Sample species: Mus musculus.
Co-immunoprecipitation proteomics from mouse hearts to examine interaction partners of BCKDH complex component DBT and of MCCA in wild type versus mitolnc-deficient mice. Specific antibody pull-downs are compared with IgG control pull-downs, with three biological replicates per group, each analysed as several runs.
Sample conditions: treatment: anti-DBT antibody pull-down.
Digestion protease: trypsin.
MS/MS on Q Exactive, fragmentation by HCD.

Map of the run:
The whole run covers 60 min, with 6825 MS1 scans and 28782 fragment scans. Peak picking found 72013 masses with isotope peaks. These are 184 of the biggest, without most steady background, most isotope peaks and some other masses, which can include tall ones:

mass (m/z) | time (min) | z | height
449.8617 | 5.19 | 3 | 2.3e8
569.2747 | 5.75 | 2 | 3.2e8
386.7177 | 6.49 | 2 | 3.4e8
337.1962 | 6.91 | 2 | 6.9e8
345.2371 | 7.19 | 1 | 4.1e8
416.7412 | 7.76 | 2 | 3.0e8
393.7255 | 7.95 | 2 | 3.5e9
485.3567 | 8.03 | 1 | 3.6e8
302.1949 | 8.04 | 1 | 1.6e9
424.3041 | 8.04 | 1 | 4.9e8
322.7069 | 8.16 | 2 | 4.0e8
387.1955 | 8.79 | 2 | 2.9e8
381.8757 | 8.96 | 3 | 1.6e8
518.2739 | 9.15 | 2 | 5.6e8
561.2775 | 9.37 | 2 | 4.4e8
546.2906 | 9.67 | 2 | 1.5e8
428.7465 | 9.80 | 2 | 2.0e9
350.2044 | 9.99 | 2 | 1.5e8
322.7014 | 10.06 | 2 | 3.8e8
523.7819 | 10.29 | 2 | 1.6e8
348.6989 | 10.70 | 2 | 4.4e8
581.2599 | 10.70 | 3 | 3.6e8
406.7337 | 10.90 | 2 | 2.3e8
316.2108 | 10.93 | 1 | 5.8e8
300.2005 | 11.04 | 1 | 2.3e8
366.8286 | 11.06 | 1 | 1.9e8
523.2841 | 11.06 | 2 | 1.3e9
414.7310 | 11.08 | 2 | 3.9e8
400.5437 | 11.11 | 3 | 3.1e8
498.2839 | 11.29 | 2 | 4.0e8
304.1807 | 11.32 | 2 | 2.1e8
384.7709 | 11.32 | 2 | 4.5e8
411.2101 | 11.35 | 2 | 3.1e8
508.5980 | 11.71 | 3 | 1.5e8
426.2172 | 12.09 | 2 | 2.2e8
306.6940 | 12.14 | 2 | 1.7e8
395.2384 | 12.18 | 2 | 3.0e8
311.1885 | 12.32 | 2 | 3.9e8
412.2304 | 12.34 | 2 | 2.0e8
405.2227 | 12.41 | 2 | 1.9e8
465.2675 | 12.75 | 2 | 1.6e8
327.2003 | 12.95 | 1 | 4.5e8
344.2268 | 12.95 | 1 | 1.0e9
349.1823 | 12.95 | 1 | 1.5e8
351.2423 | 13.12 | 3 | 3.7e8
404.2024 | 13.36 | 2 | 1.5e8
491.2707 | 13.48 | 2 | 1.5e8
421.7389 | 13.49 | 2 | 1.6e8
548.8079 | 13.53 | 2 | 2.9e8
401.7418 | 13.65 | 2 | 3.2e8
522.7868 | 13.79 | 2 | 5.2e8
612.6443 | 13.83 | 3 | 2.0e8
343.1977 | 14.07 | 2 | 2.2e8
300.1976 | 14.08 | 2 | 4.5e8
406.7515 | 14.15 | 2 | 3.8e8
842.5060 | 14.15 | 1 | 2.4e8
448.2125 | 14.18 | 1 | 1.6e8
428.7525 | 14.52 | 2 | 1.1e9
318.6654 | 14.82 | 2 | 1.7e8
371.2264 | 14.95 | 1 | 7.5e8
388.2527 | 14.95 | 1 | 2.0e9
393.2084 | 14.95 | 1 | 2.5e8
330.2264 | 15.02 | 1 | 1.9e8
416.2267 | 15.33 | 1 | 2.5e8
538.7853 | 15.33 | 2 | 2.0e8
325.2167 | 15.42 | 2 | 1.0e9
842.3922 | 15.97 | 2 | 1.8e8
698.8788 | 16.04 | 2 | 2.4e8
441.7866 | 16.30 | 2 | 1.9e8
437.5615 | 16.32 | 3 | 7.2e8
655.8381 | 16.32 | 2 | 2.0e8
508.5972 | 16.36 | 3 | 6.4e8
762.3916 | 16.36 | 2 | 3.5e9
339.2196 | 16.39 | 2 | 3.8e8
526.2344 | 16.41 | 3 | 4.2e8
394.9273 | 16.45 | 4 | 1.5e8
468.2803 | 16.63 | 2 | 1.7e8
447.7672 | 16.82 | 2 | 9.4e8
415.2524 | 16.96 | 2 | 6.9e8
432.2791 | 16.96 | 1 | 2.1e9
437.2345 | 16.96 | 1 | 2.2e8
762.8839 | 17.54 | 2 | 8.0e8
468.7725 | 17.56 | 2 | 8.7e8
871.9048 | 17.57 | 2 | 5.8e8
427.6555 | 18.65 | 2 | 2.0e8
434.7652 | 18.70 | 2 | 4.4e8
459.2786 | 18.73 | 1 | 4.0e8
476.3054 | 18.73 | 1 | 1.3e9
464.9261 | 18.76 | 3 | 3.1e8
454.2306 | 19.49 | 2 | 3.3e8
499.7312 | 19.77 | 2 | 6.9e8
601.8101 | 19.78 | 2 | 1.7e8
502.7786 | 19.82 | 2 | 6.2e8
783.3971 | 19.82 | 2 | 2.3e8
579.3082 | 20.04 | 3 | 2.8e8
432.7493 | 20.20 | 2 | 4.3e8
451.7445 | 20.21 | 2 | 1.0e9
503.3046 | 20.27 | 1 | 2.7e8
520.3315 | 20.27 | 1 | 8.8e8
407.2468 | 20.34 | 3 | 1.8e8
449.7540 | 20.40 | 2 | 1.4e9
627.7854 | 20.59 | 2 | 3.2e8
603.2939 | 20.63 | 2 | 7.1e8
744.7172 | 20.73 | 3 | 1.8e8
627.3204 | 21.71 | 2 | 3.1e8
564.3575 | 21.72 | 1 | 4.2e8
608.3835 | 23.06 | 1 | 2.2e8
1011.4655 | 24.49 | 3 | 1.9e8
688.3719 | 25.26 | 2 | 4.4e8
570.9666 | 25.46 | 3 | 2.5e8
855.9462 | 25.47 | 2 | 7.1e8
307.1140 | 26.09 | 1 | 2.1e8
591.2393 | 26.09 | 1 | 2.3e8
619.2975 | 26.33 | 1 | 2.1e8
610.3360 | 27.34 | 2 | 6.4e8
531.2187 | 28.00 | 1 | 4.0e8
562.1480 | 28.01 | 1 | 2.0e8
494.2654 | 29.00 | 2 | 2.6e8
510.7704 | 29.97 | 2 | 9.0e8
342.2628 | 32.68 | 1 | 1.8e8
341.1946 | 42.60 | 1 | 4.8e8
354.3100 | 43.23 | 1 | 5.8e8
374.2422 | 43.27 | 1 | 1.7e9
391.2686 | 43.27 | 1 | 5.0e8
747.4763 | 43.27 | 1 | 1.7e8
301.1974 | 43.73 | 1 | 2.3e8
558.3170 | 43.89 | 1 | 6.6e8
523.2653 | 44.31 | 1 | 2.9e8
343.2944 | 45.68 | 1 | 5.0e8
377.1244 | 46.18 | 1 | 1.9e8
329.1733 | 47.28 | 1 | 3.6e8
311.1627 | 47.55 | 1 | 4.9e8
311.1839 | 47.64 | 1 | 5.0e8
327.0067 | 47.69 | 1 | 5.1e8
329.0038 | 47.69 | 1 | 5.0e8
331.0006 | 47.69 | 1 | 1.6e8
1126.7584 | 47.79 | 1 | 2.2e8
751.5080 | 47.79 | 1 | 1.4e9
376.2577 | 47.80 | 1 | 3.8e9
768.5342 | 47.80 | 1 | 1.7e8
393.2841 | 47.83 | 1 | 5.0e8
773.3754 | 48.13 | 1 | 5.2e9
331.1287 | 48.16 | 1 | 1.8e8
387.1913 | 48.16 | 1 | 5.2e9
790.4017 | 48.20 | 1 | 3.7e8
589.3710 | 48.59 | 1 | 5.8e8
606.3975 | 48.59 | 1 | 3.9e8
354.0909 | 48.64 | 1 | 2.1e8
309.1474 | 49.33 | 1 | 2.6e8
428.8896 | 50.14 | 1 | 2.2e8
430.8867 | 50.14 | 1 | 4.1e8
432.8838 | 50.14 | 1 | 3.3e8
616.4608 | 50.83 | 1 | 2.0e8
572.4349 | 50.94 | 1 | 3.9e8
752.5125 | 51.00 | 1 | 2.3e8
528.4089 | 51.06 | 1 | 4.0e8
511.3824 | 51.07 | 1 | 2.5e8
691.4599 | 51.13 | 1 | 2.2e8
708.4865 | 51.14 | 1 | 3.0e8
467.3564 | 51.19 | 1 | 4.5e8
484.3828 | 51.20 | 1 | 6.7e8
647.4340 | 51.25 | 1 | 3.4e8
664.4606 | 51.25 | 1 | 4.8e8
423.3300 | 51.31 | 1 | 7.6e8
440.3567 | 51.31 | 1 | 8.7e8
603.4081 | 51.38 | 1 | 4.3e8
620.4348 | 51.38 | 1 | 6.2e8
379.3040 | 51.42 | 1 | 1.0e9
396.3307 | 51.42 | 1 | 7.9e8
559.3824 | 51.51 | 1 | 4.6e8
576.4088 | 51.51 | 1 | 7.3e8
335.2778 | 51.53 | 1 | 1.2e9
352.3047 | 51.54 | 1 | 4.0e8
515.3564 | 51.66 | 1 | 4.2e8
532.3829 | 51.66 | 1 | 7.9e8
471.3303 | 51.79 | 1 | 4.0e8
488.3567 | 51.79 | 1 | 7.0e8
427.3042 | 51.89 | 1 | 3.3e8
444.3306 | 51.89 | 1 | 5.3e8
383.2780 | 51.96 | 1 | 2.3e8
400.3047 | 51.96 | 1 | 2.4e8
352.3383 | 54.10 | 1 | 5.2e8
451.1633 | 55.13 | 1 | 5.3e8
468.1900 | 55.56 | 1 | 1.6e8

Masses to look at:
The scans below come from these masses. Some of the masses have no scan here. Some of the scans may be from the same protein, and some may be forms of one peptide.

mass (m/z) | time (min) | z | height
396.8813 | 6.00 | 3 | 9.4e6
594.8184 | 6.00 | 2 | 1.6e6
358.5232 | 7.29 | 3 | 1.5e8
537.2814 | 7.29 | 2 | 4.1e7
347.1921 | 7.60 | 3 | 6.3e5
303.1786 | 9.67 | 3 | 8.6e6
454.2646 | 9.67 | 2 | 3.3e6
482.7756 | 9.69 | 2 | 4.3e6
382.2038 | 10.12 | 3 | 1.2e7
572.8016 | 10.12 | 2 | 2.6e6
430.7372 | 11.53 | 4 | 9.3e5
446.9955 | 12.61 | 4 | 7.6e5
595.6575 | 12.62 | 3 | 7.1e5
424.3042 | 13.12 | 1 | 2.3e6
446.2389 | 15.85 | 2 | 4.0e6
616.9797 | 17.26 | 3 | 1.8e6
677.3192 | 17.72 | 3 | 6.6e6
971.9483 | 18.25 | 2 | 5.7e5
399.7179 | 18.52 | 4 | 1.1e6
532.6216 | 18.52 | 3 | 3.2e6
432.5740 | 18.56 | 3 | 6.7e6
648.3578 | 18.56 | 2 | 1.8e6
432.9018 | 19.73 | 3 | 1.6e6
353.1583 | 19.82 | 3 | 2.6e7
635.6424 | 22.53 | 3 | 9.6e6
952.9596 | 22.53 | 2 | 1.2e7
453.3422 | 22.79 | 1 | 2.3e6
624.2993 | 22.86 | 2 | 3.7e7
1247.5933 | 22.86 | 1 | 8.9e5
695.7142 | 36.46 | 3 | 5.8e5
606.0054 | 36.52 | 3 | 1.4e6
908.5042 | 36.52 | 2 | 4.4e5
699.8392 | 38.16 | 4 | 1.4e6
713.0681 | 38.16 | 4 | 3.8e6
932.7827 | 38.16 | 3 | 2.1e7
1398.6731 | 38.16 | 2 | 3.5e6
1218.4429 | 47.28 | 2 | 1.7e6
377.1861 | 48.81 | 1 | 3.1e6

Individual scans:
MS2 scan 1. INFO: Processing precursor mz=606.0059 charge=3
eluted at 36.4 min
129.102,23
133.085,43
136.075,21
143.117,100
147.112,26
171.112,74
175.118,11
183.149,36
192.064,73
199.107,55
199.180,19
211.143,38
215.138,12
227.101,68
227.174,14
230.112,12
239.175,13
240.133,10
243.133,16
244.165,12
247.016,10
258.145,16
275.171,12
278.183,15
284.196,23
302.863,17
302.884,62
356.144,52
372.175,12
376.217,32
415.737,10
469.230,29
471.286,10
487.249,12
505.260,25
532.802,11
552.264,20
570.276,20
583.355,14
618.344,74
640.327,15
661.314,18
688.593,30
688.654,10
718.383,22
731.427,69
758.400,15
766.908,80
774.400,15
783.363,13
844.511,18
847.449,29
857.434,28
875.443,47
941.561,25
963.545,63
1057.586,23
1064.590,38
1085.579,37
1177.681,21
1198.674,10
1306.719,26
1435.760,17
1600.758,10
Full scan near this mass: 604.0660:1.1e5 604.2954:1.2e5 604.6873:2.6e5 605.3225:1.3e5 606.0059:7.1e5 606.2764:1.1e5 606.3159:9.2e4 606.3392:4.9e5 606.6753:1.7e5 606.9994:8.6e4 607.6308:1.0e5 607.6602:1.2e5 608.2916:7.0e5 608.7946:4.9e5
Putative peptide: GLLPEELTPLILETQK, carrying a sodium ion in place of a proton (+21.982 Da) at an undetermined site
Conf.: very likely, 90%
Alternative assignments: nothing close
Source protein: Electron transfer flavoprotein subunit alpha, mitochondrial (Etfa, Q99LC5)
Marked peaks:
143.117	a2
766.908	y13^2
618.344	y5
171.112	b2
731.427	y6
227.101	int PE
199.107	int TP
875.443	b8
211.143	int LP
1085.579	b10
183.149	int LP-CO
376.217	y3
847.449	a8
857.434	b8-H2O
147.112	y1
1306.719	y11
941.561	y8
505.260	y4
129.102	y1-H2O
284.196	b3
1057.586	a10
718.383	y12^2
199.180	int LL-CO
844.511	y7
661.314	b6
1435.760	y12
243.133	int LE
258.145	y2-NH3
758.400	y13-NH3^2
774.400	b7
227.174	int LL
215.138	int LT
487.249	y4-H2O
230.112	int TQ
275.171	y2
1198.674	b11
471.286	y8^2

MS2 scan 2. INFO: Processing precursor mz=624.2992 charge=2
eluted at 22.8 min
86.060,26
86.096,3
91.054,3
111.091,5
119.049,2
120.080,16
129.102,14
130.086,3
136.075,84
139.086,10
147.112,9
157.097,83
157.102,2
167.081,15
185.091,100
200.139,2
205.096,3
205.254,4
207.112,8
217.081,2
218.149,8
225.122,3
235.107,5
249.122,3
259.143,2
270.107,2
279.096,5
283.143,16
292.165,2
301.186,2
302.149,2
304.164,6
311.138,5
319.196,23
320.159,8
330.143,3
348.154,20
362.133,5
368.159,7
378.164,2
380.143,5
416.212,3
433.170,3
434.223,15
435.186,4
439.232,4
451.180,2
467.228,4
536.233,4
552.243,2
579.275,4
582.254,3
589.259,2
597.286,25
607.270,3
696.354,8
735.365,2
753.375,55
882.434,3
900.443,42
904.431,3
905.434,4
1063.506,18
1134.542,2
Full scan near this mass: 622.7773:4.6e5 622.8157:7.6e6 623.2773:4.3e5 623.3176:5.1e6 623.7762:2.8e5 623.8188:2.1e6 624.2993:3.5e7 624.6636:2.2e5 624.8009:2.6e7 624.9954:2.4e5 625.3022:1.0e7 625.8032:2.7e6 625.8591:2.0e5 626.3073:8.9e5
Putative peptide: (+42.01)-AAYFGVYDTAK
Conf.: very likely, 85%
Alternative assignments: nothing close
Source protein: ADP/ATP translocase 1 (Slc25a4, P48962)
Marked peaks:
185.091	b2
136.075	immonium Y
157.097	a2
753.375	y7
900.443	y8
86.060	a1
597.286	y5
319.196	y3
348.154	b3
1063.506	y9
283.143	int YF-CO
120.080	immonium F
434.223	y4
167.081	b2-H2O
129.102	y1-H2O
147.112	y1
696.354	y6
218.149	y2
320.159	a3
207.112	int AY-CO
368.159	int YFG
304.164	int FGV
380.143	int YDT
311.138	int YF
362.133	int YDT-H2O
279.096	int YD
235.107	int AY
579.275	y5-H2O
435.186	int GVYD
467.228	int YFGV
205.096	int FG
130.086	y1-NH3
416.212	y4-H2O
330.143	b3-H2O
882.434	y8-H2O
735.365	y7-H2O
200.139	y2-H2O
552.243	b5
217.081	int DT
1134.542	y10
301.186	y3-H2O
451.180	int YDTA
378.164	int VYD

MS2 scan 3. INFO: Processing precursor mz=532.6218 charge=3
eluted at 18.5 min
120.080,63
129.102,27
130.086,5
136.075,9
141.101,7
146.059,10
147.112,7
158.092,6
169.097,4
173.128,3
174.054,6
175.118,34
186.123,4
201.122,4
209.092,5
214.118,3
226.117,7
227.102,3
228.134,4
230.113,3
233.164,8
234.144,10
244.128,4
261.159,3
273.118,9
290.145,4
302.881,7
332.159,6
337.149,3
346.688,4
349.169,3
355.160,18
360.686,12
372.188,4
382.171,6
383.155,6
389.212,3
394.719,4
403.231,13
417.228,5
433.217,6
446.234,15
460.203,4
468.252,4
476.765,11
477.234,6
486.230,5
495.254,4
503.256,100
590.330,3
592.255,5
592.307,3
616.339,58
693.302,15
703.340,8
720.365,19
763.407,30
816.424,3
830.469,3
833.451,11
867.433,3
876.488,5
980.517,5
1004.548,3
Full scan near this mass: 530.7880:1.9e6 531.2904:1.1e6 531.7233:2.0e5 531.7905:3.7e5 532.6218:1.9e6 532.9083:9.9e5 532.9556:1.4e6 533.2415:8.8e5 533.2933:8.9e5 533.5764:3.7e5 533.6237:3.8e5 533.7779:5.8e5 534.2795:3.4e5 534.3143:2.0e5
Putative peptide: DKYK(+57.02)QIFLGGVDR
Conf.: likely, 70%
Alternative assignments: nothing close
Source protein: ADP/ATP translocase 1 (Slc25a4, P48962), if the peptide is right
Marked peaks:
503.256	y5
120.080	immonium F
616.339	y6
175.118	y1
763.407	y7
720.365	b5
446.234	y4
360.686	b5^2
833.451	b6
136.075	immonium Y
273.118	y2-NH3
233.164	int IF-CO
703.340	b5-NH3
226.117	b2-H2O
158.092	y1-NH3
417.228	b6^2
876.488	y8
486.230	y5-NH3
980.517	b7
228.134	int LGG
244.128	b2
372.188	y3-NH3
290.145	y2
1004.548	y9
261.159	int IF
389.212	y3
590.330	int YK(+57.02)QI
214.118	int GGV
816.424	b6-NH3
227.102	b2-NH3
592.307	b4

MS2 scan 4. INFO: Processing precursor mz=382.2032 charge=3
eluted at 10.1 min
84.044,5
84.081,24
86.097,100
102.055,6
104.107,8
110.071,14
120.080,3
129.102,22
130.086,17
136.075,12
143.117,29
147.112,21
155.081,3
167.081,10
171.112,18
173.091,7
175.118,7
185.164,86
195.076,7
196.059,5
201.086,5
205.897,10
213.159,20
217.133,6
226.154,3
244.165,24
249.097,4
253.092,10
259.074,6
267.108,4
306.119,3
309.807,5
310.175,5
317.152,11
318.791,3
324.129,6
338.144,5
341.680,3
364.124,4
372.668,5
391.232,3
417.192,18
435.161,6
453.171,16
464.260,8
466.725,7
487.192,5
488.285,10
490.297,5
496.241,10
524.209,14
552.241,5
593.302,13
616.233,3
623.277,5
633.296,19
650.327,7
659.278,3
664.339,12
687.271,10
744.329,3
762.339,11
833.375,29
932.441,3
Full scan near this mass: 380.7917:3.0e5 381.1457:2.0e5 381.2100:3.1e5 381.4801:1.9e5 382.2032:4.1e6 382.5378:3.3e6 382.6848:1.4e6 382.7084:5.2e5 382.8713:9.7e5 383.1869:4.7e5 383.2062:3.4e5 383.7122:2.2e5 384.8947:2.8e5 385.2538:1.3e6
Putative peptide: VLVAQ(+0.98)HDAYK
Conf.: near certain, 99%
Alternative assignments: nothing close
Source protein: Electron transfer flavoprotein subunit alpha, mitochondrial (Etfa, Q99LC5)
Marked peaks:
86.097	immonium L/I
185.164	a2
143.117	int VA-CO
833.375	y7
84.081	immonium K-NH3
129.102	y1-H2O
147.112	y1
213.159	b2
633.296	y5
171.112	int VA
417.192	y7^2
130.086	y1-NH3
453.171	int AQ(+0.98)HD
110.071	immonium H
136.075	immonium Y
762.339	y6
317.152	y5^2
496.241	y4
253.092	int HD
173.091	int AQ(+0.98)-CO
466.725	y8^2
324.129	int HDA
487.192	int HDAY
310.175	y2
201.086	int AQ(+0.98)
338.144	int AQ(+0.98)H
372.668	y6-H2O^2
267.108	int Q(+0.98)H
744.329	y6-H2O
932.441	y8

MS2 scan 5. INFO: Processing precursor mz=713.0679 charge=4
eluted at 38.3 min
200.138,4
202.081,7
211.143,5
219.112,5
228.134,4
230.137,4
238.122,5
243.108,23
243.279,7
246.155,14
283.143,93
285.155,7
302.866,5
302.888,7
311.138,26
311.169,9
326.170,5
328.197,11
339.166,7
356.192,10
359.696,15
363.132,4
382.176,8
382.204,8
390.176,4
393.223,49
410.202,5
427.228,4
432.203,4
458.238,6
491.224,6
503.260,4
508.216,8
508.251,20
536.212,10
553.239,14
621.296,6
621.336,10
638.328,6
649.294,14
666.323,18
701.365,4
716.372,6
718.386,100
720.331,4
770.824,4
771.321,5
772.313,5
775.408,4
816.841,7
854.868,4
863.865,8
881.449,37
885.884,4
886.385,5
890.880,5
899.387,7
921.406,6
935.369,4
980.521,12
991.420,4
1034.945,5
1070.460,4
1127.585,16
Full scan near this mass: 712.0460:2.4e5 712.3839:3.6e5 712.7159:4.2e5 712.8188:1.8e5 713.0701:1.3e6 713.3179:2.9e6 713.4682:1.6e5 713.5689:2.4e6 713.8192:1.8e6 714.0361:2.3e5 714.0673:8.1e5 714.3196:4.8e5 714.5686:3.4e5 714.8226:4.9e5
Putative peptide: no confident match

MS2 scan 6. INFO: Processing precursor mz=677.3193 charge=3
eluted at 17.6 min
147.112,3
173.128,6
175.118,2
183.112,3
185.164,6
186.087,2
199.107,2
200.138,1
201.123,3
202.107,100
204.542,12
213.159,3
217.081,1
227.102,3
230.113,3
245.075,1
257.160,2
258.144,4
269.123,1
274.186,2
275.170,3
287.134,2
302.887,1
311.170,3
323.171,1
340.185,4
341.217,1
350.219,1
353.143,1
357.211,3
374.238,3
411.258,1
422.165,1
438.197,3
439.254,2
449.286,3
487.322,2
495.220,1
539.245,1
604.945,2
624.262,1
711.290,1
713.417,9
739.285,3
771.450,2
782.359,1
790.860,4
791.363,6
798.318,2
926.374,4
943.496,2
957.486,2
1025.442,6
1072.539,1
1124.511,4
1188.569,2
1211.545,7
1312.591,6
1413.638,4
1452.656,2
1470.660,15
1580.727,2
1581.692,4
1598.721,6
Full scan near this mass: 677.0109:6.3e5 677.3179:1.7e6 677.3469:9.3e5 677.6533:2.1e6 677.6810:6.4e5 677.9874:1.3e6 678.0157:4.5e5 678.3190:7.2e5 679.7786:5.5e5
Putative peptide: unknown
Part of the spectrum fits: VLVHPPQDGEDEPELVQK (3+, m/z 677.01): y1 147.112, b2 213.159, y2 275.170, y3 374.238, b4 449.286, y4 487.322, y6 713.417, b7 771.450, b9 943.496, y8 957.486, b10 1072.539

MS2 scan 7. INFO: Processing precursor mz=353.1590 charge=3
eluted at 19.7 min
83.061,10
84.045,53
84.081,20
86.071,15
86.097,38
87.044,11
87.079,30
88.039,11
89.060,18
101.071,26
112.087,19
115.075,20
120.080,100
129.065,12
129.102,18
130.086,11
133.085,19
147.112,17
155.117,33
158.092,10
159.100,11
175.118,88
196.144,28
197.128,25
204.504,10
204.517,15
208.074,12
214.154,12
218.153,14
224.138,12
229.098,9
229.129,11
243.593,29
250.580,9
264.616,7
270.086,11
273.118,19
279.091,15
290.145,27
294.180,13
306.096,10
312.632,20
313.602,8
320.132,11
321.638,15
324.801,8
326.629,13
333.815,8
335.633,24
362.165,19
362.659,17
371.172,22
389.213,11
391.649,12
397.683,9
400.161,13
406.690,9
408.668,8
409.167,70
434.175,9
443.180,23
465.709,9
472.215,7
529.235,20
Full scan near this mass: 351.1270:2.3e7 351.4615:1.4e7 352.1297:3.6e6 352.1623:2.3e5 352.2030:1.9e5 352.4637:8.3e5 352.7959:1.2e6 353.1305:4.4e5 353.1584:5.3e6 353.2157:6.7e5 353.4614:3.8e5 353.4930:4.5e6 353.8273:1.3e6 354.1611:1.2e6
Putative peptide: unassigned

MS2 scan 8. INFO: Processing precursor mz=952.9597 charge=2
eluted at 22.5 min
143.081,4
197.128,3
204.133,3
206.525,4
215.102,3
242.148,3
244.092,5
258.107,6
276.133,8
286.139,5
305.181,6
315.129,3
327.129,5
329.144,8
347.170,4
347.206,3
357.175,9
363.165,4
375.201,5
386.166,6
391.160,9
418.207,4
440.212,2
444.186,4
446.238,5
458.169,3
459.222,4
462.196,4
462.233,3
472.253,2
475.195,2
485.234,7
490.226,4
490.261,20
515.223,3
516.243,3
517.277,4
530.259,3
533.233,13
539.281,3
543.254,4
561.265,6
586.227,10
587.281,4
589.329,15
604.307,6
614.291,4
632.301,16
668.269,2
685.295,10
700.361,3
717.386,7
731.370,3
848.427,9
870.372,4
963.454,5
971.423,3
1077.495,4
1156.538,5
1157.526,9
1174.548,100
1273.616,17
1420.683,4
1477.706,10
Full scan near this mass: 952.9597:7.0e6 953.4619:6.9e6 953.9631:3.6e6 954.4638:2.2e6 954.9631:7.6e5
Putative peptide: AAVDAGFVPNDMQVGQTGK
Conf.: near certain, 99%
Alternative assignments: nothing close
Source protein: Electron transfer flavoprotein subunit alpha, mitochondrial (Etfa, Q99LC5)
Marked peaks:
1174.548	y11
490.261	y5
1273.616	y12
632.301	b7
589.329	y6
685.295	int PNDMQV
586.227	int PNDMQ
1477.706	y14
1157.526	y11-NH3
848.427	y8
357.175	b4
391.160	int DAGF
276.133	int AGF
717.386	y7
485.234	b6
305.181	y3
604.307	a7
327.129	int PND
1156.538	y11-H2O
286.139	int AVD
244.092	int DAG
375.201	int AGFV
963.454	y9
614.291	b7-H2O
143.081	b2
1420.683	y13
1077.495	y10
242.148	b3
700.361	y7-NH3
197.128	int VP
215.102	int VD
204.133	y2
458.169	int PNDM
731.370	b8
472.253	y5-H2O

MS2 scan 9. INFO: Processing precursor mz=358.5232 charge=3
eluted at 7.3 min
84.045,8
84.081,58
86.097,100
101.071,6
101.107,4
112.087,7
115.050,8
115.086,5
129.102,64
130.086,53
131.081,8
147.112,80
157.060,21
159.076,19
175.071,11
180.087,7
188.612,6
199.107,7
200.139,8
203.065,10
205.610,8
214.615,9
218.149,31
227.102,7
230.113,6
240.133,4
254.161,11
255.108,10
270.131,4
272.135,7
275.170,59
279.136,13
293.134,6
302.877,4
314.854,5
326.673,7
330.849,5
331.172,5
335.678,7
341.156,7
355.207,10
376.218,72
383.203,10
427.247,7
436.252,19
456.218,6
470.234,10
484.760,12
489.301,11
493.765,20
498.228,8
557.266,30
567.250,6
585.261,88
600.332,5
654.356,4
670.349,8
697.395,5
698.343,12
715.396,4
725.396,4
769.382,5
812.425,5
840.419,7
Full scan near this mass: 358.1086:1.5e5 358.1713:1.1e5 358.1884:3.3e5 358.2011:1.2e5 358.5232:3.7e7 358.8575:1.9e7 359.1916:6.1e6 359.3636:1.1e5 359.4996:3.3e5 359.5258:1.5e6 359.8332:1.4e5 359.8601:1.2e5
Putative peptide: SDRPELTGAK
Conf.: near certain, 99%
Alternative assignments: nothing close
Source protein: Electron transfer flavoprotein subunit alpha, mitochondrial (Etfa, Q99LC5)
Marked peaks:
86.097	immonium L/I
585.261	b5
147.112	y1
376.218	y4
129.102	y1-H2O
275.170	y3
84.081	immonium K-NH3
130.086	y1-NH3
218.149	y2
557.266	a5
493.765	y9^2
436.252	y8^2
159.076	int TG
484.760	y9-H2O^2
698.343	b6
489.301	y5
254.161	int RP
175.071	a2
203.065	b2
383.203	int RPE
131.081	int TG-CO
498.228	int DRPE
84.045	immonium E-H2O
200.139	y2-H2O
670.349	a6
112.087	immonium R-NH3
199.107	int PE-CO
272.135	int DR
341.156	b3-H2O
227.102	int PE
180.087	b3^2
427.247	y8-H2O^2
293.134	b5^2
567.250	b5-H2O
456.218	b4
230.113	int TGA
188.612	y4^2
600.332	y6-H2O
331.172	a3
715.396	y7
101.107	immonium K

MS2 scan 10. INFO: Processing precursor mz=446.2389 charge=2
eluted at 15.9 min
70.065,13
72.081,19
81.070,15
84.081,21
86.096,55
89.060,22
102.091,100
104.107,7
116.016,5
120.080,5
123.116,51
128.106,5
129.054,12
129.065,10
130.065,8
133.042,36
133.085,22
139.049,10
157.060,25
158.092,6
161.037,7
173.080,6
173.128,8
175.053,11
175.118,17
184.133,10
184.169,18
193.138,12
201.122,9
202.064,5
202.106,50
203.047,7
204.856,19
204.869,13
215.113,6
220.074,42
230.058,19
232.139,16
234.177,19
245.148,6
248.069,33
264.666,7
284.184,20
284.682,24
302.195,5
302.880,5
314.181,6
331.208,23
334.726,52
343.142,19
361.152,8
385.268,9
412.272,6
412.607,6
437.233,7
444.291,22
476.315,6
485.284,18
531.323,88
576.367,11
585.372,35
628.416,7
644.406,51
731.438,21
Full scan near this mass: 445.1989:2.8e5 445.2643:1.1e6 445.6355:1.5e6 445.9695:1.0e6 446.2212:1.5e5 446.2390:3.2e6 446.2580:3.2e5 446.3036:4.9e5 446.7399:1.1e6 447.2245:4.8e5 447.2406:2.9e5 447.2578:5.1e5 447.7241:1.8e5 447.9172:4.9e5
Putative peptide: C(+57.02)SLSLVGR
Conf.: near certain, 99%
Alternative assignments: nothing close
Source protein: Four and a half LIM domains protein 2 (Fhl2, O70433)
Marked peaks:
531.323	y5
86.096	immonium L/I
644.406	y6
220.074	a2
133.042	a1
248.069	b2
331.208	y3
444.291	y4
731.438	y7
72.081	immonium V
230.058	b2-H2O
343.142	b3-H2O
175.118	y1
232.139	y2
361.152	b3
437.233	precursor-H2O^2
314.181	y3-NH3
215.113	y2-NH3
158.092	y1-NH3

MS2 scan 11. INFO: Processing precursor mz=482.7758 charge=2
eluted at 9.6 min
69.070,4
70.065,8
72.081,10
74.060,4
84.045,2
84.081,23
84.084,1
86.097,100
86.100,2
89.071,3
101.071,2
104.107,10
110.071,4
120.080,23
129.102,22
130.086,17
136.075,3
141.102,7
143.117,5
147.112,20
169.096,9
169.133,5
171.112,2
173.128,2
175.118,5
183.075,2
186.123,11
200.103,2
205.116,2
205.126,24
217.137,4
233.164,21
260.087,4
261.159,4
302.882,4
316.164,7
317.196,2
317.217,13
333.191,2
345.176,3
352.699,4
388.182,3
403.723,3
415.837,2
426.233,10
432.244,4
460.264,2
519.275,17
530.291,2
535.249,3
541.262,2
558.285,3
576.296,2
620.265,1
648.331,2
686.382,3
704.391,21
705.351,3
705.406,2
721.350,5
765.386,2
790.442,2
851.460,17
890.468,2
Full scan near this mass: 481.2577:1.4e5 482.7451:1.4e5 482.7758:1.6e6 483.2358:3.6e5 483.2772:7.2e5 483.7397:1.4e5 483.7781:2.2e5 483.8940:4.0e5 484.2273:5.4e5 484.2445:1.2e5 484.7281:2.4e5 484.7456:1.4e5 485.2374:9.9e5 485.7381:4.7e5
Putative peptide: IFK(+57.02)SDGLK
Conf.: likely, 70%
Alternative assignments: nothing close
Source protein: ADP/ATP translocase 1 (Slc25a4, P48962), if the peptide is right
Marked peaks:
86.097	immonium L/I
120.080	immonium F
84.081	immonium K-NH3
129.102	y1-H2O
704.391	y6
233.164	a2
147.112	y1
851.460	y7
130.086	y1-NH3
519.275	y5
317.217	y3
426.233	y7^2
143.117	int GL-CO
352.699	y6^2
261.159	b2
260.087	int SDG
432.244	y4
388.182	int K(+57.02)SD
705.351	b6
535.249	int FK(+57.02)SD
686.382	y6-H2O
171.112	int GL
648.331	b5
333.191	int FK(+57.02)

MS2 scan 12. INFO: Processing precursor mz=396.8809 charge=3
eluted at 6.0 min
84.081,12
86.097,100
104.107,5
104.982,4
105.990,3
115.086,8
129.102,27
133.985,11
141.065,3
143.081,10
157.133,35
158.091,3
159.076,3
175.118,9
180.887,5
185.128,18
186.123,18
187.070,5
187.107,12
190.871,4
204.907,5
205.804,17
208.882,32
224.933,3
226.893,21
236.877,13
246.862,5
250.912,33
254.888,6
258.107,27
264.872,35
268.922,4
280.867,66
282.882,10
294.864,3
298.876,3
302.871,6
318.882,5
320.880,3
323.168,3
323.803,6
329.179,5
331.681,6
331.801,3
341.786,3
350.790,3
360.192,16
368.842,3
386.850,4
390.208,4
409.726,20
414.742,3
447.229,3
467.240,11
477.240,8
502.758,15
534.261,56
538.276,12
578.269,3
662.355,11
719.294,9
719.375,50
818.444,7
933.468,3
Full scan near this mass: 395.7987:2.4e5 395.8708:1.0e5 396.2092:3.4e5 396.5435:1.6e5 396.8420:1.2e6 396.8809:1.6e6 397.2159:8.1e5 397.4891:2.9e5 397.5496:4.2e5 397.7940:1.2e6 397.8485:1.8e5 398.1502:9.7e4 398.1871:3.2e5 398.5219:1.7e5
Putative peptide: LAADVGKGSSQR
Conf.: near certain, 99%
Alternative assignments: nothing close
Source protein: ADP/ATP translocase 1 (Slc25a4, P48962)
Marked peaks:
86.097	immonium L/I
534.261	y5
719.375	y7
157.133	a2
258.107	int AAD
409.726	y8^2
186.123	int GK
185.128	b2
360.192	y7^2
502.758	y10^2
538.276	y11^2
84.081	immonium K-NH3
467.240	y9^2
662.355	y6
143.081	int AA
175.118	y1
115.086	int AA-CO
477.240	y4
818.444	y8
331.681	y6^2
187.070	int AD
390.208	y3
158.091	y1-NH3
933.468	y9
323.168	y6-NH3^2
159.076	int AD-CO

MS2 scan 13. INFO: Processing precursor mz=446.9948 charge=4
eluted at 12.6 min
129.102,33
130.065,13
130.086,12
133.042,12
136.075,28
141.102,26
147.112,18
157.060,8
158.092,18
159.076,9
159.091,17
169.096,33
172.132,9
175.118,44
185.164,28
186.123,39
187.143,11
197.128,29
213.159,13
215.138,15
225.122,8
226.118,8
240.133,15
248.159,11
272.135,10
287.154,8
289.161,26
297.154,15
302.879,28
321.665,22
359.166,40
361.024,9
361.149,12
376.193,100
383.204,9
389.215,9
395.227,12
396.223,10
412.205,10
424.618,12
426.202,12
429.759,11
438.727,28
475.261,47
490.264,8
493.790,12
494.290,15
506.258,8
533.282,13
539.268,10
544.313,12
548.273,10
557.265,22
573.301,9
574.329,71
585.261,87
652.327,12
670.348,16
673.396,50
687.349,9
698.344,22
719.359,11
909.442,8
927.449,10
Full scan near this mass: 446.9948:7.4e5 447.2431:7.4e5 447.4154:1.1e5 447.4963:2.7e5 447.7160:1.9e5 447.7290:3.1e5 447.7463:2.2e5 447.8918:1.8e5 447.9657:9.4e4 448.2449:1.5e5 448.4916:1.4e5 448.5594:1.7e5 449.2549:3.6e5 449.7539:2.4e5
Against scan 9, this peptide measures about 711.40 Da heavier. The peaks in common include scan 9's b5 and b6. Moved by the same mass, divided by the ion's charge: scan 9's y4^2 to 544.313 (y11^2 here).
Putative peptide: SDRPELTGAK(+57.02)VVVSGGR
Conf.: very likely, 90%
Alternative assignments: nothing close
Source protein: Electron transfer flavoprotein subunit alpha, mitochondrial (Etfa, Q99LC5)
Marked peaks:
376.193	y4
585.261	b5
574.329	y6
673.396	y7
475.261	y5
175.118	y1
359.166	b3
197.128	int LT-H2O
289.161	y3
698.344	b6
557.265	a5
158.092	y1-NH3
670.348	a6
215.138	int LT
494.290	y10^2 iso1
493.790	y10^2
544.313	y11^2
429.759	y8^2
187.143	int LT-CO
272.135	y3-NH3
548.273	b10-NH3^2
927.449	b9
159.076	int TG
383.204	int RPE
909.442	b9-H2O

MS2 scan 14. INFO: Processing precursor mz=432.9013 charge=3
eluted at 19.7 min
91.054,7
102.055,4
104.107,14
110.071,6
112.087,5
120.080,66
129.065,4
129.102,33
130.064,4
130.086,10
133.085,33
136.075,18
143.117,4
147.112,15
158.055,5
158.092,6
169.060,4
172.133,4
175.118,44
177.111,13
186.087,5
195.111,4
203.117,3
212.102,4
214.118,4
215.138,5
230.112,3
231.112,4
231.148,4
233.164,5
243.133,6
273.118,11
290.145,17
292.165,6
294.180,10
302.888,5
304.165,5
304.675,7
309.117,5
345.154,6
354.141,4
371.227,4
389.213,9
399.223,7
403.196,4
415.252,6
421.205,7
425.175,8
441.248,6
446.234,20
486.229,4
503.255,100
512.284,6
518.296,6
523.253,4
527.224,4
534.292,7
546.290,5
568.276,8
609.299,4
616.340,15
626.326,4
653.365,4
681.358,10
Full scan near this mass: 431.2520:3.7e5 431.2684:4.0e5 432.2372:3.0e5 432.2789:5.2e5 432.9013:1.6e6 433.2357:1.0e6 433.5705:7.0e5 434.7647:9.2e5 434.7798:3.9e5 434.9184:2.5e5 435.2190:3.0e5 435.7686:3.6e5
Putative peptide: YKQ(+0.98)IFLGGVDR
Conf.: near certain, 98%
Alternative assignments: nothing close
Source protein: ADP/ATP translocase 1 (Slc25a4, P48962)
Marked peaks:
503.255	y5
120.080	immonium F
175.118	y1
446.234	y4
136.075	immonium Y
290.145	y2
616.340	y6
273.118	y2-NH3
681.358	b5
389.213	y3
421.205	b3
534.292	b4
292.165	b2
243.133	int Q(+0.98)I
158.092	y1-NH3
518.296	int KQ(+0.98)IF
112.087	immonium R-NH3
215.138	int Q(+0.98)I-CO
486.229	y5-NH3
371.227	int KQ(+0.98)I
195.111	y3^2
653.365	a5
403.196	b3-H2O
214.118	int GGV

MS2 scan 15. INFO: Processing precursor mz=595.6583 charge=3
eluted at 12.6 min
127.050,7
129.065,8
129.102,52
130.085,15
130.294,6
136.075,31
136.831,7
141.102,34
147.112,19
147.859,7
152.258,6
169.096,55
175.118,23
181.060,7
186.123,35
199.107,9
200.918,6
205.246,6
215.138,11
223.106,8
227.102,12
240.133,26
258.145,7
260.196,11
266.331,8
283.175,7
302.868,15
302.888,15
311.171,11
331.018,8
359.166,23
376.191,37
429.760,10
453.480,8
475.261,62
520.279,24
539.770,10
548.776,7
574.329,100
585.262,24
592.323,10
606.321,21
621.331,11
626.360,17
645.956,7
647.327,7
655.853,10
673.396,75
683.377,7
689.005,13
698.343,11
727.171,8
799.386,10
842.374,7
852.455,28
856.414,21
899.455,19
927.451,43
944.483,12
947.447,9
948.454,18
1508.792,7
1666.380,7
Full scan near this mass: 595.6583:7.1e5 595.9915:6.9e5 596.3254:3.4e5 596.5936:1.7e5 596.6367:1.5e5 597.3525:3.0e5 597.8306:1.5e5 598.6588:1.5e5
Same neutral mass as scan 13, at another charge and at about the same time. The peaks in common include scan 13's b6, b9, y1, y4, y5, y6, y7 and y8^2.
Putative peptide: SDRPELTGAK(+57.02)VVVSGGR
Conf.: very likely, 90%
Alternative assignments: nothing close
Source protein: Electron transfer flavoprotein subunit alpha, mitochondrial (Etfa, Q99LC5)
Marked peaks:
574.329	y6
673.396	y7
475.261	y5
927.451	b9
376.191	y4
585.262	b5
175.118	y1
359.166	b3
856.414	b8
606.321	b11^2
899.455	a9
227.102	int PE
215.138	int LT
698.343	b6
429.760	y8^2
799.386	b7
655.853	b12^2
199.107	int PE-CO
129.065	int GA

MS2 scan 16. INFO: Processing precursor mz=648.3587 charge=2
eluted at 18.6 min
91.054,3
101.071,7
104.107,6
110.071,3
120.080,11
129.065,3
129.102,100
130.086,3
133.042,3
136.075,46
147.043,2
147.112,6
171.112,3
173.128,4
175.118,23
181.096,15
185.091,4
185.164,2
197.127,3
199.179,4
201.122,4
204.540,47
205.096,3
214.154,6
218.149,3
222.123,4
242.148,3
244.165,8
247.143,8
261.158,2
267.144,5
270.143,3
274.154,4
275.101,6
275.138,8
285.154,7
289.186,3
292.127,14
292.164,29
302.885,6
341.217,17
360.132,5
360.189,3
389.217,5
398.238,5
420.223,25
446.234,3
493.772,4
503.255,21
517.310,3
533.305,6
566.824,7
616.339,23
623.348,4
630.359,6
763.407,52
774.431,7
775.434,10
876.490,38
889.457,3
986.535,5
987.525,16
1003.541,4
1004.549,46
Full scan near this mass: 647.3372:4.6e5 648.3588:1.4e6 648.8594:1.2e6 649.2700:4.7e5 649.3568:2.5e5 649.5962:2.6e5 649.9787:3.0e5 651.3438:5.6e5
Relative to scan 14, this peptide measures about 0.98 Da lighter. Shared peaks include scan 14's b2, y1, y3, y4, y5 and y6. Moved by the same mass: scan 14's b3 to 420.223, b4 to 533.305.
Putative peptide: YKQIFLGGVDR
Conf.: near certain, 99%
Alternative assignments: nothing close
Source protein: ADP/ATP translocase 1 (Slc25a4, P48962)
Marked peaks:
763.407	y7
1004.549	y9
136.075	immonium Y
876.490	y8
292.164	b2
420.223	b3
616.339	y6
175.118	y1
503.255	y5
987.525	y9-NH3
120.080	immonium F
275.138	b2-NH3
566.824	y10^2
101.071	immonium Q
533.305	b4
214.154	int QI-CO
986.535	y9-H2O
389.217	y3
493.772	y9-H2O^2
274.154	b2-H2O
446.234	y4
242.148	int QI
517.310	int KQIF
171.112	int LG
261.158	int IF

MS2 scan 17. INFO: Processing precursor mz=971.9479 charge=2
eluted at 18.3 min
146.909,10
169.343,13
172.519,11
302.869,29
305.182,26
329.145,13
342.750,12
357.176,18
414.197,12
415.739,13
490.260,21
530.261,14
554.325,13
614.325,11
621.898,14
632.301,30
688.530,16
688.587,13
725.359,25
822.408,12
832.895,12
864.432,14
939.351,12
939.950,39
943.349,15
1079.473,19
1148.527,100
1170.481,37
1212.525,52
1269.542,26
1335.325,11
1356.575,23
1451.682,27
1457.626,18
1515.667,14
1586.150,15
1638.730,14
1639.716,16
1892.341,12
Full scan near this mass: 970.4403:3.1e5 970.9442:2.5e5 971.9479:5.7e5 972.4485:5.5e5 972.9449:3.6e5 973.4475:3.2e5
Putative peptide: AAVDAGFVPNDM(+15.99)QVGQTGK and a sodium ion in place of a proton (+21.982 Da), position not fixed by the fragments
Conf.: toss-up, 40%
Alternative assignments: nothing close
Source protein: Electron transfer flavoprotein subunit alpha, mitochondrial (Etfa, Q99LC5), if the peptide is right
Marked peaks:
1148.527	y11-CH4SO
1212.525	y11
939.950	precursor-CH4SO^2
632.301	b7
1451.682	y14-CH4SO
305.182	y3
490.260	y5
1079.473	b11
357.176	b4

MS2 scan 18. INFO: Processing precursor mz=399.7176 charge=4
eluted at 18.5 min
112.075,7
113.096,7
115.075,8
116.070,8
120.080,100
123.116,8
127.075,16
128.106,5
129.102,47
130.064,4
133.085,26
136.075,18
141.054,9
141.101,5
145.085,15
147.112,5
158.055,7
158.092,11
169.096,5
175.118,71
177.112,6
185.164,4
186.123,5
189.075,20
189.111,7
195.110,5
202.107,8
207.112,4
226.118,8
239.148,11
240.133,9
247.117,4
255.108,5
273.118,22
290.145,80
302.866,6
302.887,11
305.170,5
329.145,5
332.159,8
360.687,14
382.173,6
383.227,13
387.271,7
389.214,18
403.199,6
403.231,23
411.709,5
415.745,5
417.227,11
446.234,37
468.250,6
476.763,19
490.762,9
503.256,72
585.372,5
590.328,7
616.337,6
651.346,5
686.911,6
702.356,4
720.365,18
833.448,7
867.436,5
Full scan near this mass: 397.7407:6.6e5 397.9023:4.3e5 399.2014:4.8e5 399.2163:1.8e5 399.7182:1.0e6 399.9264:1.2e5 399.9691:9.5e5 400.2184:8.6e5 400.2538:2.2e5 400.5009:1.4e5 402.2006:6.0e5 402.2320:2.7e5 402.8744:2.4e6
Putative peptide: DKYK(+57.02)QIFLGGVDR
Conf.: toss-up, 45%
Alternative assignments: DK(+57.02)YKQIFLGGVDR (long shot, 25%)
The peaks do not settle the modification site.
Source protein: ADP/ATP translocase 1 (Slc25a4, P48962), if the peptide is right
Marked peaks, taking the likeliest candidate:
120.080	immonium F
290.145	y2
503.256	y5
175.118	y1
446.234	y4
273.118	y2-NH3
136.075	immonium Y
389.214	y3
720.365	b5
360.687	b5^2
417.227	b6^2
158.092	y1-NH3
490.762	b7^2
226.118	b2-H2O
590.328	int YK(+57.02)QI
833.448	b6
616.337	y6
329.145	int GGVD
195.110	y3^2
702.356	b5-H2O

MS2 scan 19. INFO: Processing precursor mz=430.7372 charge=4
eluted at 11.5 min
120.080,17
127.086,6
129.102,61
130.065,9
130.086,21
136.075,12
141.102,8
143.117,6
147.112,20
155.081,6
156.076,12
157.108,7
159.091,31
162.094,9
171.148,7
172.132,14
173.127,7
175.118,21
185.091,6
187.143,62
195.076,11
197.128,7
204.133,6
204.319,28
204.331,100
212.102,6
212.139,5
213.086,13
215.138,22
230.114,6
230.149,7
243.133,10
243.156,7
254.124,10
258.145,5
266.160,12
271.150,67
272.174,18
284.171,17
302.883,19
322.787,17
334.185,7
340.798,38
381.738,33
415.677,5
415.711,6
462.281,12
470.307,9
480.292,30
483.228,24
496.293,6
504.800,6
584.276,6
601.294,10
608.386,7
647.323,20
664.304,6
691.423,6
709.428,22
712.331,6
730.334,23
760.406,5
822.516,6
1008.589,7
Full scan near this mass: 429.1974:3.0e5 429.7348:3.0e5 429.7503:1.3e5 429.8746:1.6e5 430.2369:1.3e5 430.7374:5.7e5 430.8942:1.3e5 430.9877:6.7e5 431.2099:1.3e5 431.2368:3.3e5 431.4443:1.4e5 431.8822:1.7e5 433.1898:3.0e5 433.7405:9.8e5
Putative peptide: RNPDTQWITKPVHK
Conf.: near certain, 99%
Alternative assignments: nothing close
Source protein: Large ribosomal subunit protein eL15 (Rpl15, Q9CZM2)
Marked peaks:
271.150	b2
129.102	y1-H2O
159.091	immonium W
480.292	y4
483.228	b4
709.428	y6
130.086	y1-NH3
147.112	y1
284.171	y2
266.160	y2-H2O
462.281	y4-H2O
254.124	b2-NH3
334.185	int PVH
608.386	y5
243.156	a2
1008.589	y8
504.800	y8^2
496.293	y8-NH3^2
712.331	b6
691.423	y6-H2O
822.516	y7
584.276	b5

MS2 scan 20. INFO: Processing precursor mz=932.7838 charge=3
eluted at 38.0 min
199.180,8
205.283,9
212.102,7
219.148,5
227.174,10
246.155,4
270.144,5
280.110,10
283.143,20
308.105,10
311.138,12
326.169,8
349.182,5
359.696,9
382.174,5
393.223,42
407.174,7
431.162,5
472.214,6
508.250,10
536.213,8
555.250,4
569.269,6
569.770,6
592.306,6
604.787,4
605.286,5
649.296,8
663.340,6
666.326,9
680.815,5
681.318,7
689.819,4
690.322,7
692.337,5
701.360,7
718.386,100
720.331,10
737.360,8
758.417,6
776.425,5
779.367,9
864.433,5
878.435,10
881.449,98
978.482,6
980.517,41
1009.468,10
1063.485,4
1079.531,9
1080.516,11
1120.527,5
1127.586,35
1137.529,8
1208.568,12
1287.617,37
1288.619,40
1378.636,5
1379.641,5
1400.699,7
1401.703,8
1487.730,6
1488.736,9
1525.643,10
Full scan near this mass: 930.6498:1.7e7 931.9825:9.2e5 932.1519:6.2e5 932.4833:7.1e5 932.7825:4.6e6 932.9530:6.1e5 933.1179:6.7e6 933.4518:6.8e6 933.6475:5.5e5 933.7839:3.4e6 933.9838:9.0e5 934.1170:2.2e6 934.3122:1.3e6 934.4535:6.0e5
Putative peptide: YFAGNLASGGAAGATSLC(+57.02)FVYPLDFAR
Conf.: near certain, 99%
Alternative assignments: nothing close
Source protein: ADP/ATP translocase 1 (Slc25a4, P48962) (or a close relative)
Marked peaks:
718.386	y6
881.449	y7
393.223	y3
980.517	y8
1288.619	y10 iso1
1287.617	y10
1127.586	y9
283.143	a2
1208.568	b14
311.138	b2
1080.516	b12
308.105	int C(+57.02)F
280.110	int C(+57.02)F-CO
720.331	b7-NH3
878.435	y26^3
508.250	y4
1009.468	b11
666.326	b6
359.696	y6^2
1488.736	y12 iso1
649.296	b6-NH3
326.169	int PLD
1401.703	y11 iso1
737.360	b7
536.213	b5-NH3
1137.529	b13
407.174	int C(+57.02)FV
701.360	y6-NH3
1400.699	y11
1487.730	y12
1379.641	b16-H2O iso1
692.337	y11-NH3^2
382.174	b3
1378.636	b16-H2O
246.155	y2
1063.485	b12-NH3

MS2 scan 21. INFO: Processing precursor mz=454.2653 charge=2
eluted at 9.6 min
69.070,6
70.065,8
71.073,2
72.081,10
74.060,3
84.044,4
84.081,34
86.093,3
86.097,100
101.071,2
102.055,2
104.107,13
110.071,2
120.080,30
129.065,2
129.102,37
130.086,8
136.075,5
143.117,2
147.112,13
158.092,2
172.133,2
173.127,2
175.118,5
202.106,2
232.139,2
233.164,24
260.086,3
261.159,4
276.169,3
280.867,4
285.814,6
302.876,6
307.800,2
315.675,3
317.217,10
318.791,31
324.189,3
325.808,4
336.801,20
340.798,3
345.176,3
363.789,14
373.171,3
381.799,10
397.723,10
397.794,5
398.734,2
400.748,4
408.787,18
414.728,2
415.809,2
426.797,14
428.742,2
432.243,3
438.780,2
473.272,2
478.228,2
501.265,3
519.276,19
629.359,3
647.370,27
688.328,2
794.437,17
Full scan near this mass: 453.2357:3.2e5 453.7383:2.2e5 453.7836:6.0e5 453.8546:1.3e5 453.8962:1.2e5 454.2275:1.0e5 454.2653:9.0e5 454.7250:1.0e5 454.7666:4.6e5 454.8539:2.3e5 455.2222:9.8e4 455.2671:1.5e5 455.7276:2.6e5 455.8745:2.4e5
Putative peptide: IFKSDGLK
Conf.: near certain, 99%
Alternative assignments: nothing close
Source protein: ADP/ATP translocase 1 (Slc25a4, P48962)
Marked peaks:
86.097	immonium L/I
129.102	y1-H2O
84.081	immonium K-NH3
120.080	immonium F
647.370	y6
233.164	a2
519.276	y5
794.437	y7
147.112	y1
317.217	y3
397.723	y7^2
130.086	y1-NH3
261.159	b2
501.265	y5-H2O
432.243	y4
324.189	y6^2
260.086	int SDG
276.169	int FK
373.171	int SDGL
629.359	y6-H2O
315.675	y6-NH3^2
478.228	int FKSD

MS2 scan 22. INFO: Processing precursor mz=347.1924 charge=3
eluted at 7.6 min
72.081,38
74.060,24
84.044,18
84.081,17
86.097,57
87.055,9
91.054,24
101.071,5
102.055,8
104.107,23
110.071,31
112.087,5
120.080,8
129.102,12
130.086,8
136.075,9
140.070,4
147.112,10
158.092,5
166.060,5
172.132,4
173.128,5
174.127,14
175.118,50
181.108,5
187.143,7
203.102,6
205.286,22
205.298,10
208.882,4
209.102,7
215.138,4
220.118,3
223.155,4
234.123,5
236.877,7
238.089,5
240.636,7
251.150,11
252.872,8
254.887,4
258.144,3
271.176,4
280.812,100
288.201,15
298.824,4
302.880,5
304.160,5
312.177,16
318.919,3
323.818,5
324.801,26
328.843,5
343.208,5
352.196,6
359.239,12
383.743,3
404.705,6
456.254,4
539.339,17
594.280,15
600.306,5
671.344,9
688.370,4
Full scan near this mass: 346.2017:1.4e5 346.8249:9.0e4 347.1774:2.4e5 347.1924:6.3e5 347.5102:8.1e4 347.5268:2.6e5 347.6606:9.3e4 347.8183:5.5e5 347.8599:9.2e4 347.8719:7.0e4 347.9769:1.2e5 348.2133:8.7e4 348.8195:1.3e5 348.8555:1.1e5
Putative peptide: TLHAGSNALR
Conf.: near certain, 99%
Alternative assignments: nothing close
Source protein: Leucine-rich repeat-containing protein 10 (Lrrc10, Q8K3W2)
Marked peaks:
86.097	immonium L/I
175.118	y1
110.071	immonium H
74.060	a1
288.201	y2
359.239	y3
87.055	immonium N
671.344	y7-NH3
187.143	a2
404.705	y8-NH3^2
352.196	b3
158.092	y1-NH3
600.306	y6-NH3
112.087	immonium R-NH3
215.138	b2
688.370	y7
456.254	y4-NH3
271.176	y2-NH3

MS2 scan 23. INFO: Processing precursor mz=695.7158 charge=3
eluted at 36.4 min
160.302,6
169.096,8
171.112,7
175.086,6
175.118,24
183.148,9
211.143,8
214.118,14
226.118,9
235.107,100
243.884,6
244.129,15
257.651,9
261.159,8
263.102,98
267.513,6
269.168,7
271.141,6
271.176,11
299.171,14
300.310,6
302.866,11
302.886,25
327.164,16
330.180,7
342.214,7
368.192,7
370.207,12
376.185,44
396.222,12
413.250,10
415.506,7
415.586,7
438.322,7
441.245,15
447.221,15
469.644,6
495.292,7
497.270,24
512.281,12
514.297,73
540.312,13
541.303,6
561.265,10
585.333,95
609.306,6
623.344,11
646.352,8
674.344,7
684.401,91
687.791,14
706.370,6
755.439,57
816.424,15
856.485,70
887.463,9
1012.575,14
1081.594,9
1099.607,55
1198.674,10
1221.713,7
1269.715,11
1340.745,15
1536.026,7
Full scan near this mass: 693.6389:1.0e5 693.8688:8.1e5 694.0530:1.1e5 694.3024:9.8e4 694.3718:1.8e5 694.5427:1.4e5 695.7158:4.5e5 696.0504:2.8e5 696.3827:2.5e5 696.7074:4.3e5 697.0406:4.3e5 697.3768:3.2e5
Putative peptide: DFLAGGIAAAVSK(+27.99)TAVAPIER
Conf.: very likely, 90%
Alternative assignments: nothing close
Source protein: ADP/ATP translocase 1 (Slc25a4, P48962)
Marked peaks:
235.107	a2
263.102	b2
585.333	y5
684.401	y6
514.297	y4
856.485	y8
755.439	y7
1099.607	y10
376.185	b3
497.270	y4-NH3
175.118	y1
447.221	b4
816.424	b9
244.129	int SK(+27.99)
1340.745	y13
299.171	int LAGG
1012.575	y9
214.118	int AAA
1269.715	y12
561.265	b6
1198.674	y11
257.651	y4^2
183.148	int PI-CO
1081.594	y10-H2O
887.463	b10
226.118	int SK(+27.99)-H2O
211.143	int PI
169.096	int AP
646.352	a7
261.159	int FL
171.112	int GI
674.344	b7
541.303	y10-H2O^2

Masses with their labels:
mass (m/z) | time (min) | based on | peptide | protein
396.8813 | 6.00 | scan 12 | LAADVGKGSSQR | Slc25a4
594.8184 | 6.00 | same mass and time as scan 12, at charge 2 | LAADVGKGSSQR | Slc25a4
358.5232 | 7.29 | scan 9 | SDRPELTGAK | Etfa
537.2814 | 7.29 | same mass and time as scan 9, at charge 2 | SDRPELTGAK | Etfa
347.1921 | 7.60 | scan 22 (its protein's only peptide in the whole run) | TLHAGSNALR | Lrrc10 (rests on one peptide)
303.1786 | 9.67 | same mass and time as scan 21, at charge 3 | IFKSDGLK | Slc25a4
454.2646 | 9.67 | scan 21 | IFKSDGLK | Slc25a4
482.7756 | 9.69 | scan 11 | IFK(+57.02)SDGLK (uncertain) | Slc25a4, if the peptide is right
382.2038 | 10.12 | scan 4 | VLVAQ(+0.98)HDAYK | Etfa
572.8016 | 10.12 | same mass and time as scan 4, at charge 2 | VLVAQ(+0.98)HDAYK | Etfa
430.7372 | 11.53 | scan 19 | RNPDTQWITKPVHK | Rpl15
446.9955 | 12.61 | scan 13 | SDRPELTGAK(+57.02)VVVSGGR | Etfa
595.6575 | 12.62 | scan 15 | SDRPELTGAK(+57.02)VVVSGGR | Etfa
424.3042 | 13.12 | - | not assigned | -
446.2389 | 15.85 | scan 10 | C(+57.02)SLSLVGR | Fhl2
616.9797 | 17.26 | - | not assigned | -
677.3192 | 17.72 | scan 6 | not assigned | -
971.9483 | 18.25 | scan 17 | AAVDAGFVPNDM(+15.99)QVGQTGK + a sodium ion in place of a proton (+21.982 Da) (site open) (only a guess) | Etfa, if the peptide is right
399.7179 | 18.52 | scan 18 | DKYK(+57.02)QIFLGGVDR (only a guess) | Slc25a4, if the peptide is right
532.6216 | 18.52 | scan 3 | DKYK(+57.02)QIFLGGVDR (uncertain) | Slc25a4, if the peptide is right
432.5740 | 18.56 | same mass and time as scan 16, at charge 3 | YKQIFLGGVDR | Slc25a4
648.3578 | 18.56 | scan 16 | YKQIFLGGVDR | Slc25a4
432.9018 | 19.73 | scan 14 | YKQ(+0.98)IFLGGVDR | Slc25a4
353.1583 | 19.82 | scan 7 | not assigned | -
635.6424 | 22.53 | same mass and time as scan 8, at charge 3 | AAVDAGFVPNDMQVGQTGK | Etfa
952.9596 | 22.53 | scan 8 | AAVDAGFVPNDMQVGQTGK | Etfa
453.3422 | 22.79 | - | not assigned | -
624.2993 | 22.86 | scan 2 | (+42.01)-AAYFGVYDTAK | Slc25a4
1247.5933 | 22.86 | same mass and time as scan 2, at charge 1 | (+42.01)-AAYFGVYDTAK | Slc25a4
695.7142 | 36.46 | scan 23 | DFLAGGIAAAVSK(+27.99)TAVAPIER | Slc25a4
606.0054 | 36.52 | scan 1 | GLLPEELTPLILETQK, carrying a sodium ion in place of a proton (+21.982 Da) at an undetermined site | Etfa
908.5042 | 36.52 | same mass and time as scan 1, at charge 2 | GLLPEELTPLILETQK plus a sodium ion in place of a proton (+21.982 Da), site not determined | Etfa
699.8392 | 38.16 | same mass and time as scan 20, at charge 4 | YFAGNLASGGAAGATSLC(+57.02)FVYPLDFAR | Slc25a4 (or a close relative)
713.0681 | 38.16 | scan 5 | not assigned | -
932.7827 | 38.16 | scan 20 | YFAGNLASGGAAGATSLC(+57.02)FVYPLDFAR | Slc25a4 (or a close relative)
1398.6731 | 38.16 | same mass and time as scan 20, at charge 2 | YFAGNLASGGAAGATSLC(+57.02)FVYPLDFAR | Slc25a4 (or a close relative)
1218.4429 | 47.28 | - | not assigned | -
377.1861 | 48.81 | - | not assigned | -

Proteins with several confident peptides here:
- Scans 1, 4, 8, 9, 13 and 15: 5 peptides of Electron transfer flavoprotein subunit alpha, mitochondrial (Etfa, Q99LC5). These scans cover residues 76-101, 207-223 and 250-268 of its 333 residues. Scan 17 may belong here too.
- Scans 2, 12, 14, 16, 20, 21 and 23: 6 peptides of ADP/ATP translocase 1 (Slc25a4, P48962). These scans cover residues 11-31, 95-105, 112-138, 141-152, 164-171 and 189-199 of its 298 residues. 1 of the peptides could also come from a close relative. Scans 3, 11 and 18 may belong here too.